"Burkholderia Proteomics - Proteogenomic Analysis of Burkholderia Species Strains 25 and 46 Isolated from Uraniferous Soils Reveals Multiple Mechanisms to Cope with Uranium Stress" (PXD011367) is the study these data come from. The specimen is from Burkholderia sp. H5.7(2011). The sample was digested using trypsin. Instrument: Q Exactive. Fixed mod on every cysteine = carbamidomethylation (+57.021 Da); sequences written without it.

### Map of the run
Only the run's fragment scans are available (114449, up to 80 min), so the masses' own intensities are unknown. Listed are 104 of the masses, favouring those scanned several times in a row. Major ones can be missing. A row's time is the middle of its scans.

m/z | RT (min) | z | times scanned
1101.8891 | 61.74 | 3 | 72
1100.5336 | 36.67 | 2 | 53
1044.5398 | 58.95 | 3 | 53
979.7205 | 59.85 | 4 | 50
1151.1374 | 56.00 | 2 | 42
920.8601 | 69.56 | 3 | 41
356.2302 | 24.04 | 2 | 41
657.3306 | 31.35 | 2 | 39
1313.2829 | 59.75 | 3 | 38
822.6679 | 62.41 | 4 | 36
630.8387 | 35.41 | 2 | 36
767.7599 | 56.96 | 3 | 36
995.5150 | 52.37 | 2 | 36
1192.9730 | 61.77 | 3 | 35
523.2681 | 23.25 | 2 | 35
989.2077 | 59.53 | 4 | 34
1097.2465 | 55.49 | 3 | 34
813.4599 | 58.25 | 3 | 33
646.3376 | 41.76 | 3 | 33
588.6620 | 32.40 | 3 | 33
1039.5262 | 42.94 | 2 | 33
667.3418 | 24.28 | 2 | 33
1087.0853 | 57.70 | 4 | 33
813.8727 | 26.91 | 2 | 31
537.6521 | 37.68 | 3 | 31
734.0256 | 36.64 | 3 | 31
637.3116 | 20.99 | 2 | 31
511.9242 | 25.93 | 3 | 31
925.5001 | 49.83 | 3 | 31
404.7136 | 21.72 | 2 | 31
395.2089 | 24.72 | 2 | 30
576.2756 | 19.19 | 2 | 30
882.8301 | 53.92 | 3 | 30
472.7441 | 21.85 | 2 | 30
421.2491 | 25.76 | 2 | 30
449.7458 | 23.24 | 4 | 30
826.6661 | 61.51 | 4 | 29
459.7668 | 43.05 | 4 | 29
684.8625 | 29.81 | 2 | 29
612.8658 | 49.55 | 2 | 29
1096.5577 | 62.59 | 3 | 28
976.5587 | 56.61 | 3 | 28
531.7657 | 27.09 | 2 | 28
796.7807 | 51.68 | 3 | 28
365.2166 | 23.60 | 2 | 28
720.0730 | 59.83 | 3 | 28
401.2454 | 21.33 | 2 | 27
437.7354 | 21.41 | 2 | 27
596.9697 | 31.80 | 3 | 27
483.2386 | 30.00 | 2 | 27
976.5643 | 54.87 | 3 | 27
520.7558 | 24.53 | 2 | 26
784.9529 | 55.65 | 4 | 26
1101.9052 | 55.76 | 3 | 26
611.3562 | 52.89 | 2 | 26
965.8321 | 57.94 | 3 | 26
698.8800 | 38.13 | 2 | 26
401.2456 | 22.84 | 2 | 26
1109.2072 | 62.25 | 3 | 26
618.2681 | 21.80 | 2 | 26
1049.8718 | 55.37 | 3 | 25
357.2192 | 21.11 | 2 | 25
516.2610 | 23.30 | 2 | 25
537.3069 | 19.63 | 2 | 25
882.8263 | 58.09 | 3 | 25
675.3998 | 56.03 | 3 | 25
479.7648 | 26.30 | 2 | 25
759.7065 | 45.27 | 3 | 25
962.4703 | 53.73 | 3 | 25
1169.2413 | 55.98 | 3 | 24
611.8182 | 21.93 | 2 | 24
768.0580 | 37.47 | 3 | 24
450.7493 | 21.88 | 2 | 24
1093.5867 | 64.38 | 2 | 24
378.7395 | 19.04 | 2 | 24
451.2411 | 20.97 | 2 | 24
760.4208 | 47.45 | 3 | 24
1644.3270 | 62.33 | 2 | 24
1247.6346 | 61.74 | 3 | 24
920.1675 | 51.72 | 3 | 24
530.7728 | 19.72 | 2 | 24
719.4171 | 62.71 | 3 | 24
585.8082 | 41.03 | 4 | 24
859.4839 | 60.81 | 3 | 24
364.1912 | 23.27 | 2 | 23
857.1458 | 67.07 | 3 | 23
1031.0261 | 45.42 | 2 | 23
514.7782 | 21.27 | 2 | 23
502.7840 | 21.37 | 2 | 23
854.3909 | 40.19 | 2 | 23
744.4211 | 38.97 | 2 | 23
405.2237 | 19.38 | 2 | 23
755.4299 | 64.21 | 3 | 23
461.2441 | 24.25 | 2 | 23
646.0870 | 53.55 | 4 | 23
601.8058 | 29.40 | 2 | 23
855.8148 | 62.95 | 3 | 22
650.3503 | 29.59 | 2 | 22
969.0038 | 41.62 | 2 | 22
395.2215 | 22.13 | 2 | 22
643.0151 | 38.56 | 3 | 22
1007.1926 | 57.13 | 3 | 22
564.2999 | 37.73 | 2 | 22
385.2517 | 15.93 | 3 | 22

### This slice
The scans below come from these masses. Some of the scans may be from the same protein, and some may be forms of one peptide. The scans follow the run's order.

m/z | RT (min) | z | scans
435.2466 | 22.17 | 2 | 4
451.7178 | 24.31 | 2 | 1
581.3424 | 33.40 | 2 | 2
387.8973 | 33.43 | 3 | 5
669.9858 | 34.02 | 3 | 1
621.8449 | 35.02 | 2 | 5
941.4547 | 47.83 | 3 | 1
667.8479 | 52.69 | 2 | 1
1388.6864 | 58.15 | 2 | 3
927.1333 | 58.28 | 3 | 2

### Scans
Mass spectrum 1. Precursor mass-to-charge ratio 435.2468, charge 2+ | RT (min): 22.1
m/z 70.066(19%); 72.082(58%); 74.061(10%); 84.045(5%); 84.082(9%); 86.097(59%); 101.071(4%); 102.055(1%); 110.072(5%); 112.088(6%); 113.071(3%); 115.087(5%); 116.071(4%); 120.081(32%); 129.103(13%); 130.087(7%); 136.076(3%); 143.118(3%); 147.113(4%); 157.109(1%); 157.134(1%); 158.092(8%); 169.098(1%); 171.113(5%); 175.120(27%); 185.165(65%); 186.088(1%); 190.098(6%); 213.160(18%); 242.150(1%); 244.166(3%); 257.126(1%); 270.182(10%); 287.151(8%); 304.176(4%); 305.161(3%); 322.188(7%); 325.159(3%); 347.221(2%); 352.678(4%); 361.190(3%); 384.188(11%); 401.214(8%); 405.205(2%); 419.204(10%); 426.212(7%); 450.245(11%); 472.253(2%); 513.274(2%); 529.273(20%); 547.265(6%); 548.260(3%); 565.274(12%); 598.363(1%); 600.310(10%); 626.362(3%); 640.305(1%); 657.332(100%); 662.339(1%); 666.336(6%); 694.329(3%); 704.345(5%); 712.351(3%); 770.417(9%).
Ranked matches: {"VLGAGAPER": "99%"}
Matched peaks:
m/z 175.12: y1 +R
m/z 401.21: y3 +PE
m/z 472.25: y4 +A
m/z 529.27: y5 +G
m/z 600.31: y6 +A
m/z 657.33: y7 +G
m/z 770.42: y8 +L
m/z 213.16: b2 +VL
m/z 270.18: b3 +G
m/z 157.11: y1-H2O
m/z 158.09: y1-NH3
m/z 384.19: y3-NH3
m/z 640.31: y7-NH3
m/z 185.17: a2
m/z 143.12: int LG-CO
m/z 169.10: int AP
m/z 171.11: int LG
m/z 186.09: int GAG
m/z 242.15: int LGA
m/z 257.13: int GAGA
m/z 70.07: imm P
m/z 72.08: imm V
m/z 84.05: imm E-H2O
m/z 86.10: imm L/I
m/z 102.06: imm E
m/z 112.09: imm R-NH3

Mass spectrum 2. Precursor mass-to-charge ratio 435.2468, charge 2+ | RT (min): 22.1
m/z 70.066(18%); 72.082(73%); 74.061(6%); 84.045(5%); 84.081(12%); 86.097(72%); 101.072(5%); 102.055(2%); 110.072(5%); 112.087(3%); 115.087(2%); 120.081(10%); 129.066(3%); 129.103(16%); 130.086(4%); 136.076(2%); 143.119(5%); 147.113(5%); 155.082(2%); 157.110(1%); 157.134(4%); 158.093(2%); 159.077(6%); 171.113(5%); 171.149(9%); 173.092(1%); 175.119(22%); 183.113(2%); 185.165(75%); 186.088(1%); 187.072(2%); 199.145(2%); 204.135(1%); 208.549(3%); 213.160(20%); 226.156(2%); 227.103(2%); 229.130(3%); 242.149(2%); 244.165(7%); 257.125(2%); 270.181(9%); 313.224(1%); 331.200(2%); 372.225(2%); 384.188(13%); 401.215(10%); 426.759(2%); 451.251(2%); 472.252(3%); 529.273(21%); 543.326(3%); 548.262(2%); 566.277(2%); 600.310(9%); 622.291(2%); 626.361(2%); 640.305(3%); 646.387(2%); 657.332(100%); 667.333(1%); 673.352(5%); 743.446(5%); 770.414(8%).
The same precursor as scan 1 and at about the same time. Recurring here: scan 1's b3, y1, y3, y4, y5, y6, y7 and y8.
Ranked matches: {"VLGAGAPER": "99%"}
Matched peaks:
m/z 175.12: y1 +R
m/z 401.22: y3 +PE
m/z 472.25: y4 +A
m/z 529.27: y5 +G
m/z 600.31: y6 +A
m/z 657.33: y7 +G
m/z 770.41: y8 +L
m/z 213.16: b2 +VL
m/z 270.18: b3 +G
m/z 157.11: y1-H2O
m/z 158.09: y1-NH3
m/z 384.19: y3-NH3
m/z 640.31: y7-NH3
m/z 185.17: a2
m/z 101.07: int GA-CO
m/z 129.07: int GA
m/z 143.12: int LG-CO
m/z 171.11: int LG
m/z 186.09: int GAG
m/z 227.10: int PE
m/z 242.15: int LGA
m/z 257.13: int GAGA
m/z 70.07: imm P
m/z 72.08: imm V
m/z 84.05: imm E-H2O
m/z 86.10: imm L/I
m/z 102.06: imm E
m/z 112.09: imm R-NH3

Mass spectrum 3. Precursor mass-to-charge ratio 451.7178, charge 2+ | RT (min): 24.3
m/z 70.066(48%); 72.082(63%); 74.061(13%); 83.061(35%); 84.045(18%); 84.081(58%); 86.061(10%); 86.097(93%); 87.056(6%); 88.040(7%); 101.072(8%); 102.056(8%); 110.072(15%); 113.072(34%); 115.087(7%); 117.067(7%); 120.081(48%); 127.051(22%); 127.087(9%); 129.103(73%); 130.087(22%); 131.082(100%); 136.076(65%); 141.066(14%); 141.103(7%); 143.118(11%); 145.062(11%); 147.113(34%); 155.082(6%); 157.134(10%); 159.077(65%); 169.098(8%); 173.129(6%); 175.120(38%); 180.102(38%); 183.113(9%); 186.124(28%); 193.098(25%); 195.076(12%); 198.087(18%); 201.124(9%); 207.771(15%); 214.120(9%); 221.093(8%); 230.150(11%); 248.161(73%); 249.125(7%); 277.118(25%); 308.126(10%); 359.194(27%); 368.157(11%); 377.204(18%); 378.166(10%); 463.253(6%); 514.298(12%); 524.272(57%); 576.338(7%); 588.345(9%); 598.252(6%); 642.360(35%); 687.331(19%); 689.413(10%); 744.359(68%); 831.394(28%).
Ranked matches: {"ASGYFETK": "99%"}
Matched peaks:
m/z 147.11: y1 +K
m/z 248.16: y2 +T
m/z 377.20: y3 +E
m/z 524.27: y4 +F
m/z 687.33: y5 +Y
m/z 744.36: y6 +G
m/z 831.39: y7 +S
m/z 159.08: b2 +AS
m/z 129.10: y1-H2O
m/z 130.09: y1-NH3
m/z 230.15: y2-H2O
m/z 359.19: y3-H2O
m/z 141.07: b2-H2O
m/z 198.09: b3-H2O
m/z 131.08: a2
m/z 117.07: int SG-CO
m/z 127.05: int SG-H2O
m/z 145.06: int SG
m/z 193.10: int GY-CO
m/z 221.09: int GY
m/z 249.13: int FE-CO
m/z 277.12: int FE
m/z 308.13: int SGY
m/z 378.17: int FET
m/z 74.06: imm T
m/z 84.05: imm E-H2O
m/z 84.08: imm K-NH3
m/z 102.06: imm E
m/z 120.08: imm F
m/z 136.08: imm Y

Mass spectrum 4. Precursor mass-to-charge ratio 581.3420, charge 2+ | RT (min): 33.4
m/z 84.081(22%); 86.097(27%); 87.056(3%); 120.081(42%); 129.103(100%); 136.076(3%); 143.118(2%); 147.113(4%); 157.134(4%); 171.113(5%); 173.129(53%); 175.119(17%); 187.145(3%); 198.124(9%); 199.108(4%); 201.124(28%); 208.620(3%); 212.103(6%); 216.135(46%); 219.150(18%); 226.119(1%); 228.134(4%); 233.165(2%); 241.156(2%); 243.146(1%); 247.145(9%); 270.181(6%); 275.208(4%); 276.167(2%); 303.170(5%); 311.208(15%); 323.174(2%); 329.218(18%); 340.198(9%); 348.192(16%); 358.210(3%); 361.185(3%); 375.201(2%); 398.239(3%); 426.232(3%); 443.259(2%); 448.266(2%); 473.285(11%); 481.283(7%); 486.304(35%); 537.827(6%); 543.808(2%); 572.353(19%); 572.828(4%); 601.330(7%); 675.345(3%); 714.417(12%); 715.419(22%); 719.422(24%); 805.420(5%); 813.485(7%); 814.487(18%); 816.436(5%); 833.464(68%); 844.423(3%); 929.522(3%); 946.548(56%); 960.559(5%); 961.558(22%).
Ranked matches: {"SKINFVNALR": "99%"}
Matched peaks:
m/z 175.12: y1 +R
m/z 473.29: y4 +NAL
m/z 572.35: y5 +V
m/z 719.42: y6 +F
m/z 833.46: y7 +N
m/z 946.55: y8 +I
m/z 537.83: y9²⁺ +K
m/z 216.14: b2 +SK
m/z 329.22: b3 +I
m/z 443.26: b4 +N
m/z 816.44: y7-NH3
m/z 929.52: y8-NH3
m/z 198.12: b2-H2O
m/z 199.11: b2-NH3
m/z 311.21: b3-H2O
m/z 426.23: b4-NH3
m/z 572.83: prec-NH3²⁺
m/z 219.15: int FV-CO
m/z 228.13: int IN
m/z 247.15: int FV
m/z 361.19: int NFV
m/z 375.20: int INF
m/z 398.24: int VNAL
m/z 84.08: imm K-NH3
m/z 86.10: imm L/I
m/z 87.06: imm N
m/z 120.08: imm F
Probably co-isolated: SLFVIDPNKK (2+, m/z 580.84): y1 147.11, b2 201.12, y2 275.21, b3 348.19, y4 486.30, y5 601.33, y6 714.42, y7 813.49, y8 960.56

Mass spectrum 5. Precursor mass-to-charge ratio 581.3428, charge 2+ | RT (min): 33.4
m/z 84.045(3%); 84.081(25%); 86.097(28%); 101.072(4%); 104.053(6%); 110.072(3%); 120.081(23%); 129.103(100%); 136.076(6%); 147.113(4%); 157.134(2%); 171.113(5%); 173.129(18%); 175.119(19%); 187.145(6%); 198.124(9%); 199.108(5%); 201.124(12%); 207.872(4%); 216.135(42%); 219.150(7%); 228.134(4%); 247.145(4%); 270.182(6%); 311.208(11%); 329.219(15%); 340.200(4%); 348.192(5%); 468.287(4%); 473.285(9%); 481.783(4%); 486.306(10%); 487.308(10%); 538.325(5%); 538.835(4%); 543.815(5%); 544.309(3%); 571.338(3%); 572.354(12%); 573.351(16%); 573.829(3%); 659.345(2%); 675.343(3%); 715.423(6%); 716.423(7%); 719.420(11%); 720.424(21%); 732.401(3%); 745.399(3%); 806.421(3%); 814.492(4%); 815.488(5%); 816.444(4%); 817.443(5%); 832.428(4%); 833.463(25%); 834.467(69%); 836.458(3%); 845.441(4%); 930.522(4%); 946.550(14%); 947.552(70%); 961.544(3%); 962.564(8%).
Same precursor as scan 4 and at about the same time. Shared peaks include scan 4's b2, b3, y1, y4, y5, y6, y7 and y8.
Ranked matches: {"SKINFVNALR": "99%"}
Matched peaks:
m/z 175.12: y1 +R
m/z 473.29: y4 +NAL
m/z 572.35: y5 +V
m/z 719.42: y6 +F
m/z 833.46: y7 +N
m/z 946.55: y8 +I
m/z 216.14: b2 +SK
m/z 329.22: b3 +I
m/z 816.44: y7-NH3
m/z 198.12: b2-H2O
m/z 199.11: b2-NH3
m/z 311.21: b3-H2O
m/z 84.08: imm K-NH3
m/z 86.10: imm L/I
m/z 120.08: imm F

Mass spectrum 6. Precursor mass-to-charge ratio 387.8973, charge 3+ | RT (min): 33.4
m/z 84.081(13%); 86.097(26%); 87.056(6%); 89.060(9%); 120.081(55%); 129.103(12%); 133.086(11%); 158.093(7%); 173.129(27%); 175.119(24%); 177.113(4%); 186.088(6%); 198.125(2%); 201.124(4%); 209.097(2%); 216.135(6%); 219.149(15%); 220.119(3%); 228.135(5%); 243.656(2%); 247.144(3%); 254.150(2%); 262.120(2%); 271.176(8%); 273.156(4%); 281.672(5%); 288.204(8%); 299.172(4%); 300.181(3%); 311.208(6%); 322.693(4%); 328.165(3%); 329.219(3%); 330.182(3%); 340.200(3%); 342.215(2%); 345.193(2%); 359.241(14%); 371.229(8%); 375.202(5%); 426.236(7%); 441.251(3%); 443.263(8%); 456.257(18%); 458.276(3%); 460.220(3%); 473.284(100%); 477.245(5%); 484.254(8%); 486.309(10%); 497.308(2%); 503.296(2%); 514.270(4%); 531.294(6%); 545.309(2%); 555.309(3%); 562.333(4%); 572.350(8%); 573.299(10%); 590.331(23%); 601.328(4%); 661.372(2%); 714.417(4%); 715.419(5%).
The same neutral mass as scan 4, at another charge and at about the same time. Shared peaks include scan 4's b2, b3, b4, y1, y4 and y5.
Ranked matches: {"SKINFVNALR": "98%"}
Matched peaks:
m/z 175.12: y1 +R
m/z 288.20: y2 +L
m/z 359.24: y3 +A
m/z 473.28: y4 +N
m/z 572.35: y5 +V
m/z 216.14: b2 +SK
m/z 329.22: b3 +I
m/z 443.26: b4 +N
m/z 590.33: b5 +F
m/z 158.09: y1-NH3
m/z 271.18: y2-NH3
m/z 342.22: y3-NH3
m/z 456.26: y4-NH3
m/z 198.13: b2-H2O
m/z 311.21: b3-H2O
m/z 426.24: b4-NH3
m/z 573.30: b5-NH3
m/z 562.33: a5
m/z 186.09: int NA
m/z 219.15: int FV-CO
m/z 228.14: int IN
m/z 247.14: int FV
m/z 262.12: int NF
m/z 299.17: int NAL
m/z 375.20: int INF
m/z 503.30: int KINF
m/z 84.08: imm K-NH3
m/z 86.10: imm L/I
m/z 87.06: imm N
m/z 120.08: imm F

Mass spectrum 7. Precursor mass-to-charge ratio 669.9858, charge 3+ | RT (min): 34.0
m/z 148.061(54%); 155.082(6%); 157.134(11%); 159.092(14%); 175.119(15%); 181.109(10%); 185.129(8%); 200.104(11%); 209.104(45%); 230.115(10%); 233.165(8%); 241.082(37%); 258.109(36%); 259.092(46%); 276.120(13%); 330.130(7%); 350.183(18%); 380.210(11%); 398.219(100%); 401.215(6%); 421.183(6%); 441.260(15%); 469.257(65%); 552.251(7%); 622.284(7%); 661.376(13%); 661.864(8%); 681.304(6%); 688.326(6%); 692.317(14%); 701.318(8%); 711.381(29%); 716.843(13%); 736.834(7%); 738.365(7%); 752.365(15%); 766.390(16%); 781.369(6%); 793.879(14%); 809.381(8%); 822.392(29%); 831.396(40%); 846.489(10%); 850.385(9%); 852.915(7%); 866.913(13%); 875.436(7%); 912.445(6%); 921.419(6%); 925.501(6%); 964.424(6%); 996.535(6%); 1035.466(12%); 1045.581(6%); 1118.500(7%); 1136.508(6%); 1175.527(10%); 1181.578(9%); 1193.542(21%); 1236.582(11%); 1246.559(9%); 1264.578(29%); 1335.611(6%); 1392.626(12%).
Ranked matches: {"FLHAPAEWSAAHGGATGAQE": "99%"}
Matched peaks:
m/z 148.06: y1 +E
m/z 276.12: y2 +Q
m/z 398.22: b3 +FLH
m/z 469.26: b4 +A
m/z 766.39: b7 +PAE
m/z 1181.58: b11
m/z 688.33: b13²⁺ +HG
m/z 716.84: b14²⁺ +G
m/z 752.37: b15²⁺ +A
m/z 831.40: b17²⁺ +TG
m/z 866.91: b18²⁺ +A
m/z 258.11: y2-H2O
m/z 259.09: y2-NH3
m/z 330.13: y3-NH3
m/z 380.21: b3-H2O
m/z 793.88: b16-H2O²⁺
m/z 822.39: b17-H2O²⁺
m/z 233.17: a2
m/z 441.26: a4
m/z 181.11: int HA-CO
m/z 200.10: int AQ
m/z 209.10: int HA
m/z 230.12: int SAA
m/z 159.09: imm W

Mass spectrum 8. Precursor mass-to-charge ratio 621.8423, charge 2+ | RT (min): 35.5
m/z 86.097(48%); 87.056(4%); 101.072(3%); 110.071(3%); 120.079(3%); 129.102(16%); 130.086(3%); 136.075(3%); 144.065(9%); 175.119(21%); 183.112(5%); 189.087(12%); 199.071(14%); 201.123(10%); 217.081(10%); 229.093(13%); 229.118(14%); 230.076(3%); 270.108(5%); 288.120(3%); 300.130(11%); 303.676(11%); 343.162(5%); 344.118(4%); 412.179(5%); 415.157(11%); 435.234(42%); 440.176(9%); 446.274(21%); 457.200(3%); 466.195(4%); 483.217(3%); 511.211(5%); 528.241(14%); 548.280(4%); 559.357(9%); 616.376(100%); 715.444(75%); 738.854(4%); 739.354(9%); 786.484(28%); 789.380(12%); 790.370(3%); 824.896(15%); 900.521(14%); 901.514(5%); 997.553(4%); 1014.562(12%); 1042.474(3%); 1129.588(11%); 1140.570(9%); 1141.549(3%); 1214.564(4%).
Ranked matches: {"IMPDAVRVWR": "95%"}
Matched peaks:
m/z 175.12: y1 +R
m/z 616.38: y4 +RVW
m/z 715.44: y5 +V
m/z 786.48: y6 +A
m/z 901.51: y7 +D
m/z 1129.59: y9 +MP
m/z 86.10: imm L/I

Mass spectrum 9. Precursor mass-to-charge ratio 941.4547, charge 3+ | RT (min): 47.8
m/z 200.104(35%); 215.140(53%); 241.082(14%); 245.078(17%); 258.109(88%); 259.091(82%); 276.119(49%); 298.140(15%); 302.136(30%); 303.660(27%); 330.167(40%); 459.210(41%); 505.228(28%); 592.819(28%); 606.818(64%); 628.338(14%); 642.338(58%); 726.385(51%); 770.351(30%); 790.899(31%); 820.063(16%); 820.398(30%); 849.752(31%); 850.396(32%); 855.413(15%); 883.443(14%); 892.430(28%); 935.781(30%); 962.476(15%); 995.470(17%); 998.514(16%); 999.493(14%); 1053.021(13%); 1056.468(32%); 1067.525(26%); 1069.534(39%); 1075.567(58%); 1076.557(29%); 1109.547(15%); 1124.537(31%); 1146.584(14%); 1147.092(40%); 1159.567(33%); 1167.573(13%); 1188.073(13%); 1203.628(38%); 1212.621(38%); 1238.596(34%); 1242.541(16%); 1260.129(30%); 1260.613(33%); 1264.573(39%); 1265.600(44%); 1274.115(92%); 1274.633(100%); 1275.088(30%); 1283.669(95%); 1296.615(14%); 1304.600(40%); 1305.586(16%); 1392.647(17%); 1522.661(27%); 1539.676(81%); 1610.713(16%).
Against scan 7, the neutral mass is about 814.41 Da heavier. The peaks in common include scan 7's y2. Moved by the same mass, divided by the ion's charge: that scan's b3 to 1212.62 (b10 here), b4 to 1283.67 (b11 here), b15²⁺ to 1159.57 (b22²⁺ here), b17²⁺ to 1238.60 (b24²⁺ here), b18²⁺ to 1274.12 (b25²⁺ here).
Ranked matches: {"TLDEVEKFLHAPAEWSAAHGGATGAQE": "99%"}
Matched peaks:
m/z 276.12: y2 +QE
m/z 505.23: y5 +TGA
m/z 1056.47: y12
m/z 1242.54: y13 +W
m/z 1539.68: y16 +PAE
m/z 770.35: y16²⁺
m/z 1610.71: y17 +A
m/z 1304.60: y25²⁺
m/z 215.14: b2 +TL
m/z 330.17: b3 +D
m/z 459.21: b4 +E
m/z 962.48: b8
m/z 1075.57: b9 +L
m/z 1212.62: b10 +H
m/z 606.82: b10²⁺
m/z 1283.67: b11 +A
m/z 642.34: b11²⁺
m/z 726.39: b13²⁺ +PA
m/z 790.90: b14²⁺ +E
m/z 998.51: b18²⁺
m/z 1159.57: b22²⁺
m/z 1238.60: b24²⁺ +TG
m/z 1274.12: b25²⁺ +A
m/z 258.11: y2-H2O
m/z 259.09: y2-NH3
m/z 1522.66: y16-NH3
m/z 995.47: y20-H2O²⁺
m/z 1124.54: y22-NH3²⁺
m/z 1265.60: b25-NH3²⁺
m/z 935.78: prec-NH3³⁺
m/z 200.10: int AQ
m/z 245.08: int DE
m/z 298.14: int PAE

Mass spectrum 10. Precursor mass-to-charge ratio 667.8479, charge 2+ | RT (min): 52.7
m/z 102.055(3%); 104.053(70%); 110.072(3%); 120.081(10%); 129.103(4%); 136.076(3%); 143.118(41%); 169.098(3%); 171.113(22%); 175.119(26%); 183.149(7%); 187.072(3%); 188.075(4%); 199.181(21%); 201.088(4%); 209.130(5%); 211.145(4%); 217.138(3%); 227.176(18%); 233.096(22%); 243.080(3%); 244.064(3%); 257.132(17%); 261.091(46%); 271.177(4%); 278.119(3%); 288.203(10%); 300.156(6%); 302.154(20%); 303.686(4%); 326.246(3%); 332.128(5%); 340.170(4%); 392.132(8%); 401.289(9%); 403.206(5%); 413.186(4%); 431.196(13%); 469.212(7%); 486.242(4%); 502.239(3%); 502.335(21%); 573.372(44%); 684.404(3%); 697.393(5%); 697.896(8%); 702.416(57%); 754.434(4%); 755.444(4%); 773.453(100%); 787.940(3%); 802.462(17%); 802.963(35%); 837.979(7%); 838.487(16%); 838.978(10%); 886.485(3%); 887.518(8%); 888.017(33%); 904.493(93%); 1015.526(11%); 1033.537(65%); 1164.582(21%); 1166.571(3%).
Ranked matches: {"GLMEMAEATILR": "99%"}
Matched peaks:
m/z 175.12: y1 +R
m/z 288.20: y2 +L
m/z 401.29: y3 +I
m/z 502.34: y4 +T
m/z 573.37: y5 +A
m/z 702.42: y6 +E
m/z 773.45: y7 +A
m/z 904.49: y8 +M
m/z 1033.54: y9 +E
m/z 1164.58: y10 +M
m/z 171.11: b2 +GL
m/z 302.15: b3 +M
m/z 431.20: b4 +E
m/z 271.18: y2-NH3
m/z 684.40: y6-H2O
m/z 755.44: y7-H2O
m/z 886.49: y8-H2O
m/z 1015.53: y9-H2O
m/z 413.19: b4-H2O
m/z 143.12: a2
m/z 199.18: int IL-CO
m/z 201.09: int AE
m/z 227.18: int IL
m/z 233.10: int ME-CO
m/z 243.08: int ME-H2O
m/z 261.09: int ME
m/z 332.13: int EMA
m/z 392.13: int MEM
m/z 102.06: imm E
m/z 104.05: imm M

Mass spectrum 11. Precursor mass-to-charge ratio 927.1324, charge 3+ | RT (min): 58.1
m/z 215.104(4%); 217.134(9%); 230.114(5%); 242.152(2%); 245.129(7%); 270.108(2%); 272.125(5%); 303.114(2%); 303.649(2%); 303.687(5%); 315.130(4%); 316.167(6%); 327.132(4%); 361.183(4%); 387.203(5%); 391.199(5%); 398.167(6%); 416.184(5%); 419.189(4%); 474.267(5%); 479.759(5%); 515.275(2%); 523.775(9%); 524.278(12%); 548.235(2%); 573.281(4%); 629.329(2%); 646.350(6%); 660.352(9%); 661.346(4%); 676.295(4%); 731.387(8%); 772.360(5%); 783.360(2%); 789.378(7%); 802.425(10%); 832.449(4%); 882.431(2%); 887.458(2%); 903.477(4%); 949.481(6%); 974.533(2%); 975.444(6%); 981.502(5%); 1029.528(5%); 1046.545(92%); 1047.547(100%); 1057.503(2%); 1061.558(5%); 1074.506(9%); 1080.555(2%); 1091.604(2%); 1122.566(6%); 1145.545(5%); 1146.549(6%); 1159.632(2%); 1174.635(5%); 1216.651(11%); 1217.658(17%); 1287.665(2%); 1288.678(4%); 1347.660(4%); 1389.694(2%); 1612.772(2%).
Ranked matches: {"DVGFEQIDAVAGGETAGIPFAAWLADR as its M+3 isotope": "50%", "DVGFEQIDAVAGGETAGIPFAAWIADR as its M+3 isotope": "50%"}
Matched peaks, taking the likeliest candidate:
m/z 361.18: y3 +ADR
m/z 474.27: y4 +L
m/z 660.35: y5 +W
m/z 731.39: y6 +A
m/z 802.43: y7 +A
m/z 949.48: y8 +F
m/z 1046.55: y9 +P
m/z 523.78: y9²⁺
m/z 1159.63: y10 +I
m/z 1216.65: y11 +G
m/z 1287.67: y12 +A
m/z 215.10: b2 +DV
m/z 272.13: b3 +G
m/z 419.19: b4 +F
m/z 548.24: b5 +E
m/z 676.30: b6 +Q
m/z 789.38: b7 +I
m/z 975.44: b9 +DA
m/z 1074.51: b10 +V
m/z 1145.55: b11 +A
m/z 1029.53: y9-NH3
m/z 772.36: b7-NH3
m/z 1057.50: b10-NH3
m/z 391.20: a4
m/z 217.13: int PF-CO
m/z 230.11: int TAG
m/z 242.15: int QI
m/z 245.13: int PF
m/z 315.13: int AGGE
m/z 316.17: int PFA
m/z 387.20: int PFAA
m/z 573.28: int PFAAW
m/z 524.28: y9²⁺ 13C
m/z 1047.55: y9 13C
m/z 1146.55: b11 13C
m/z 1217.66: y11 13C
m/z 1288.68: y12 13C

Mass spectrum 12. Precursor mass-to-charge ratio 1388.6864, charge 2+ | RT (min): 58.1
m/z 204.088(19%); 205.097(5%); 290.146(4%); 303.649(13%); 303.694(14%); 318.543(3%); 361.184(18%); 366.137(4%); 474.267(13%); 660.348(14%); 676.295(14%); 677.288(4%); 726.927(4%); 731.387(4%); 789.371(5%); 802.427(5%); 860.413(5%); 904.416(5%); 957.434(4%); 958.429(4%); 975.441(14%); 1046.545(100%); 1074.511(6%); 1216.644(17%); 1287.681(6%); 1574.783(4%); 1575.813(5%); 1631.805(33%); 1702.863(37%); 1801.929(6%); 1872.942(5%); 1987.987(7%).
Ranked matches: {"DVGFEQIDAVAGGETAGIPFAAWIADR": "65%", "DVGFEQIDAVAGGETAGIPFAAWLADR": "30%"}
Matched peaks, taking the likeliest candidate:
m/z 290.15: y2 +DR
m/z 361.18: y3 +A
m/z 474.27: y4 +I
m/z 660.35: y5 +W
m/z 731.39: y6 +A
m/z 802.43: y7 +A
m/z 1046.55: y9 +PF
m/z 1216.64: y11 +GI
m/z 1287.68: y12 +A
m/z 1574.78: y15 +GET
m/z 1631.81: y16 +G
m/z 1702.86: y17 +A
m/z 1801.93: y18 +V
m/z 1872.94: y19 +A
m/z 1987.99: y20 +D
m/z 676.30: b6
m/z 789.37: b7 +I
m/z 904.42: b8 +D
m/z 975.44: b9 +A
m/z 1074.51: b10 +V
m/z 957.43: b9-H2O
m/z 958.43: b9-NH3
m/z 205.10: int GF

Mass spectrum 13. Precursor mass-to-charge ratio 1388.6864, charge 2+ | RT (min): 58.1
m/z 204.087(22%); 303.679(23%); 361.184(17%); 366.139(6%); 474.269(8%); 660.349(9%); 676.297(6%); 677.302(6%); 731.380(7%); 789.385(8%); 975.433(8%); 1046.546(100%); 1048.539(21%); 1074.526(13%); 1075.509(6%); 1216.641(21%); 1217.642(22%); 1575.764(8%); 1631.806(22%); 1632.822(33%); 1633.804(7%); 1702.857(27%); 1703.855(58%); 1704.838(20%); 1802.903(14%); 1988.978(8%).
Ranked matches: {"DVGFEQIDAVAGGETAGIPFAAWIADR": "60%", "DVGFEQIDAVAGGETAGIPFAAWLADR": "30%"}
Matched peaks, taking the likeliest candidate:
m/z 361.18: y3 +ADR
m/z 474.27: y4 +I
m/z 660.35: y5 +W
m/z 731.38: y6 +A
m/z 1046.55: y9 +PFA
m/z 1216.64: y11 +GI
m/z 1631.81: y16
m/z 1702.86: y17 +A
m/z 676.30: b6
m/z 789.39: b7 +I
m/z 975.43: b9 +DA
m/z 1074.53: b10 +V
m/z 1217.64: y11 13C
m/z 1632.82: y16 13C

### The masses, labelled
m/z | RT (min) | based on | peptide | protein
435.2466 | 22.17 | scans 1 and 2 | VLGAGAPER | a variant or close relative of FAD-binding monooxygenase (A0A1B4PQ36)
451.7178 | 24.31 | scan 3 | ASGYFETK | pyrE
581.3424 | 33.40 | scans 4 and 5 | SKINFVNALR | pyrE
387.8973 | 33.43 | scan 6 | SKINFVNALR | pyrE
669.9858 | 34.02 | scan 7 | FLHAPAEWSAAHGGATGAQE | pyrE
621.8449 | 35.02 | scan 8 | IMPDAVRVWR | FAD-binding monooxygenase (A0A1B4PQ36)
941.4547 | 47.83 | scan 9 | TLDEVEKFLHAPAEWSAAHGGATGAQE | pyrE
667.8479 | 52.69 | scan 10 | GLMEMAEATILR | a variant or close relative of pyrE
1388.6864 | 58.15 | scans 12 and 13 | DVGFEQIDAVAGGETAGIPFAAWIADR (I or L uncertain) | a variant or close relative of pyrE
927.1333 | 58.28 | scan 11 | DVGFEQIDAVAGGETAGIPFAAWLADR as its M+3 isotope (I or L uncertain) | a variant or close relative of pyrE

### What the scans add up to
- Scans 1, 2 and 8: 2 peptides of FAD-binding monooxygenase (WT26_08470, A0A1B4PQ36, Burkholderia cepacia) or of its close relatives.
- Scans 3, 4, 5, 6, 7, 9, 10, 11, 12 and 13: 7 peptides of Orotate phosphoribosyltransferase (pyrE, A0A1B4PNA1, Burkholderia cepacia) or of its close relatives.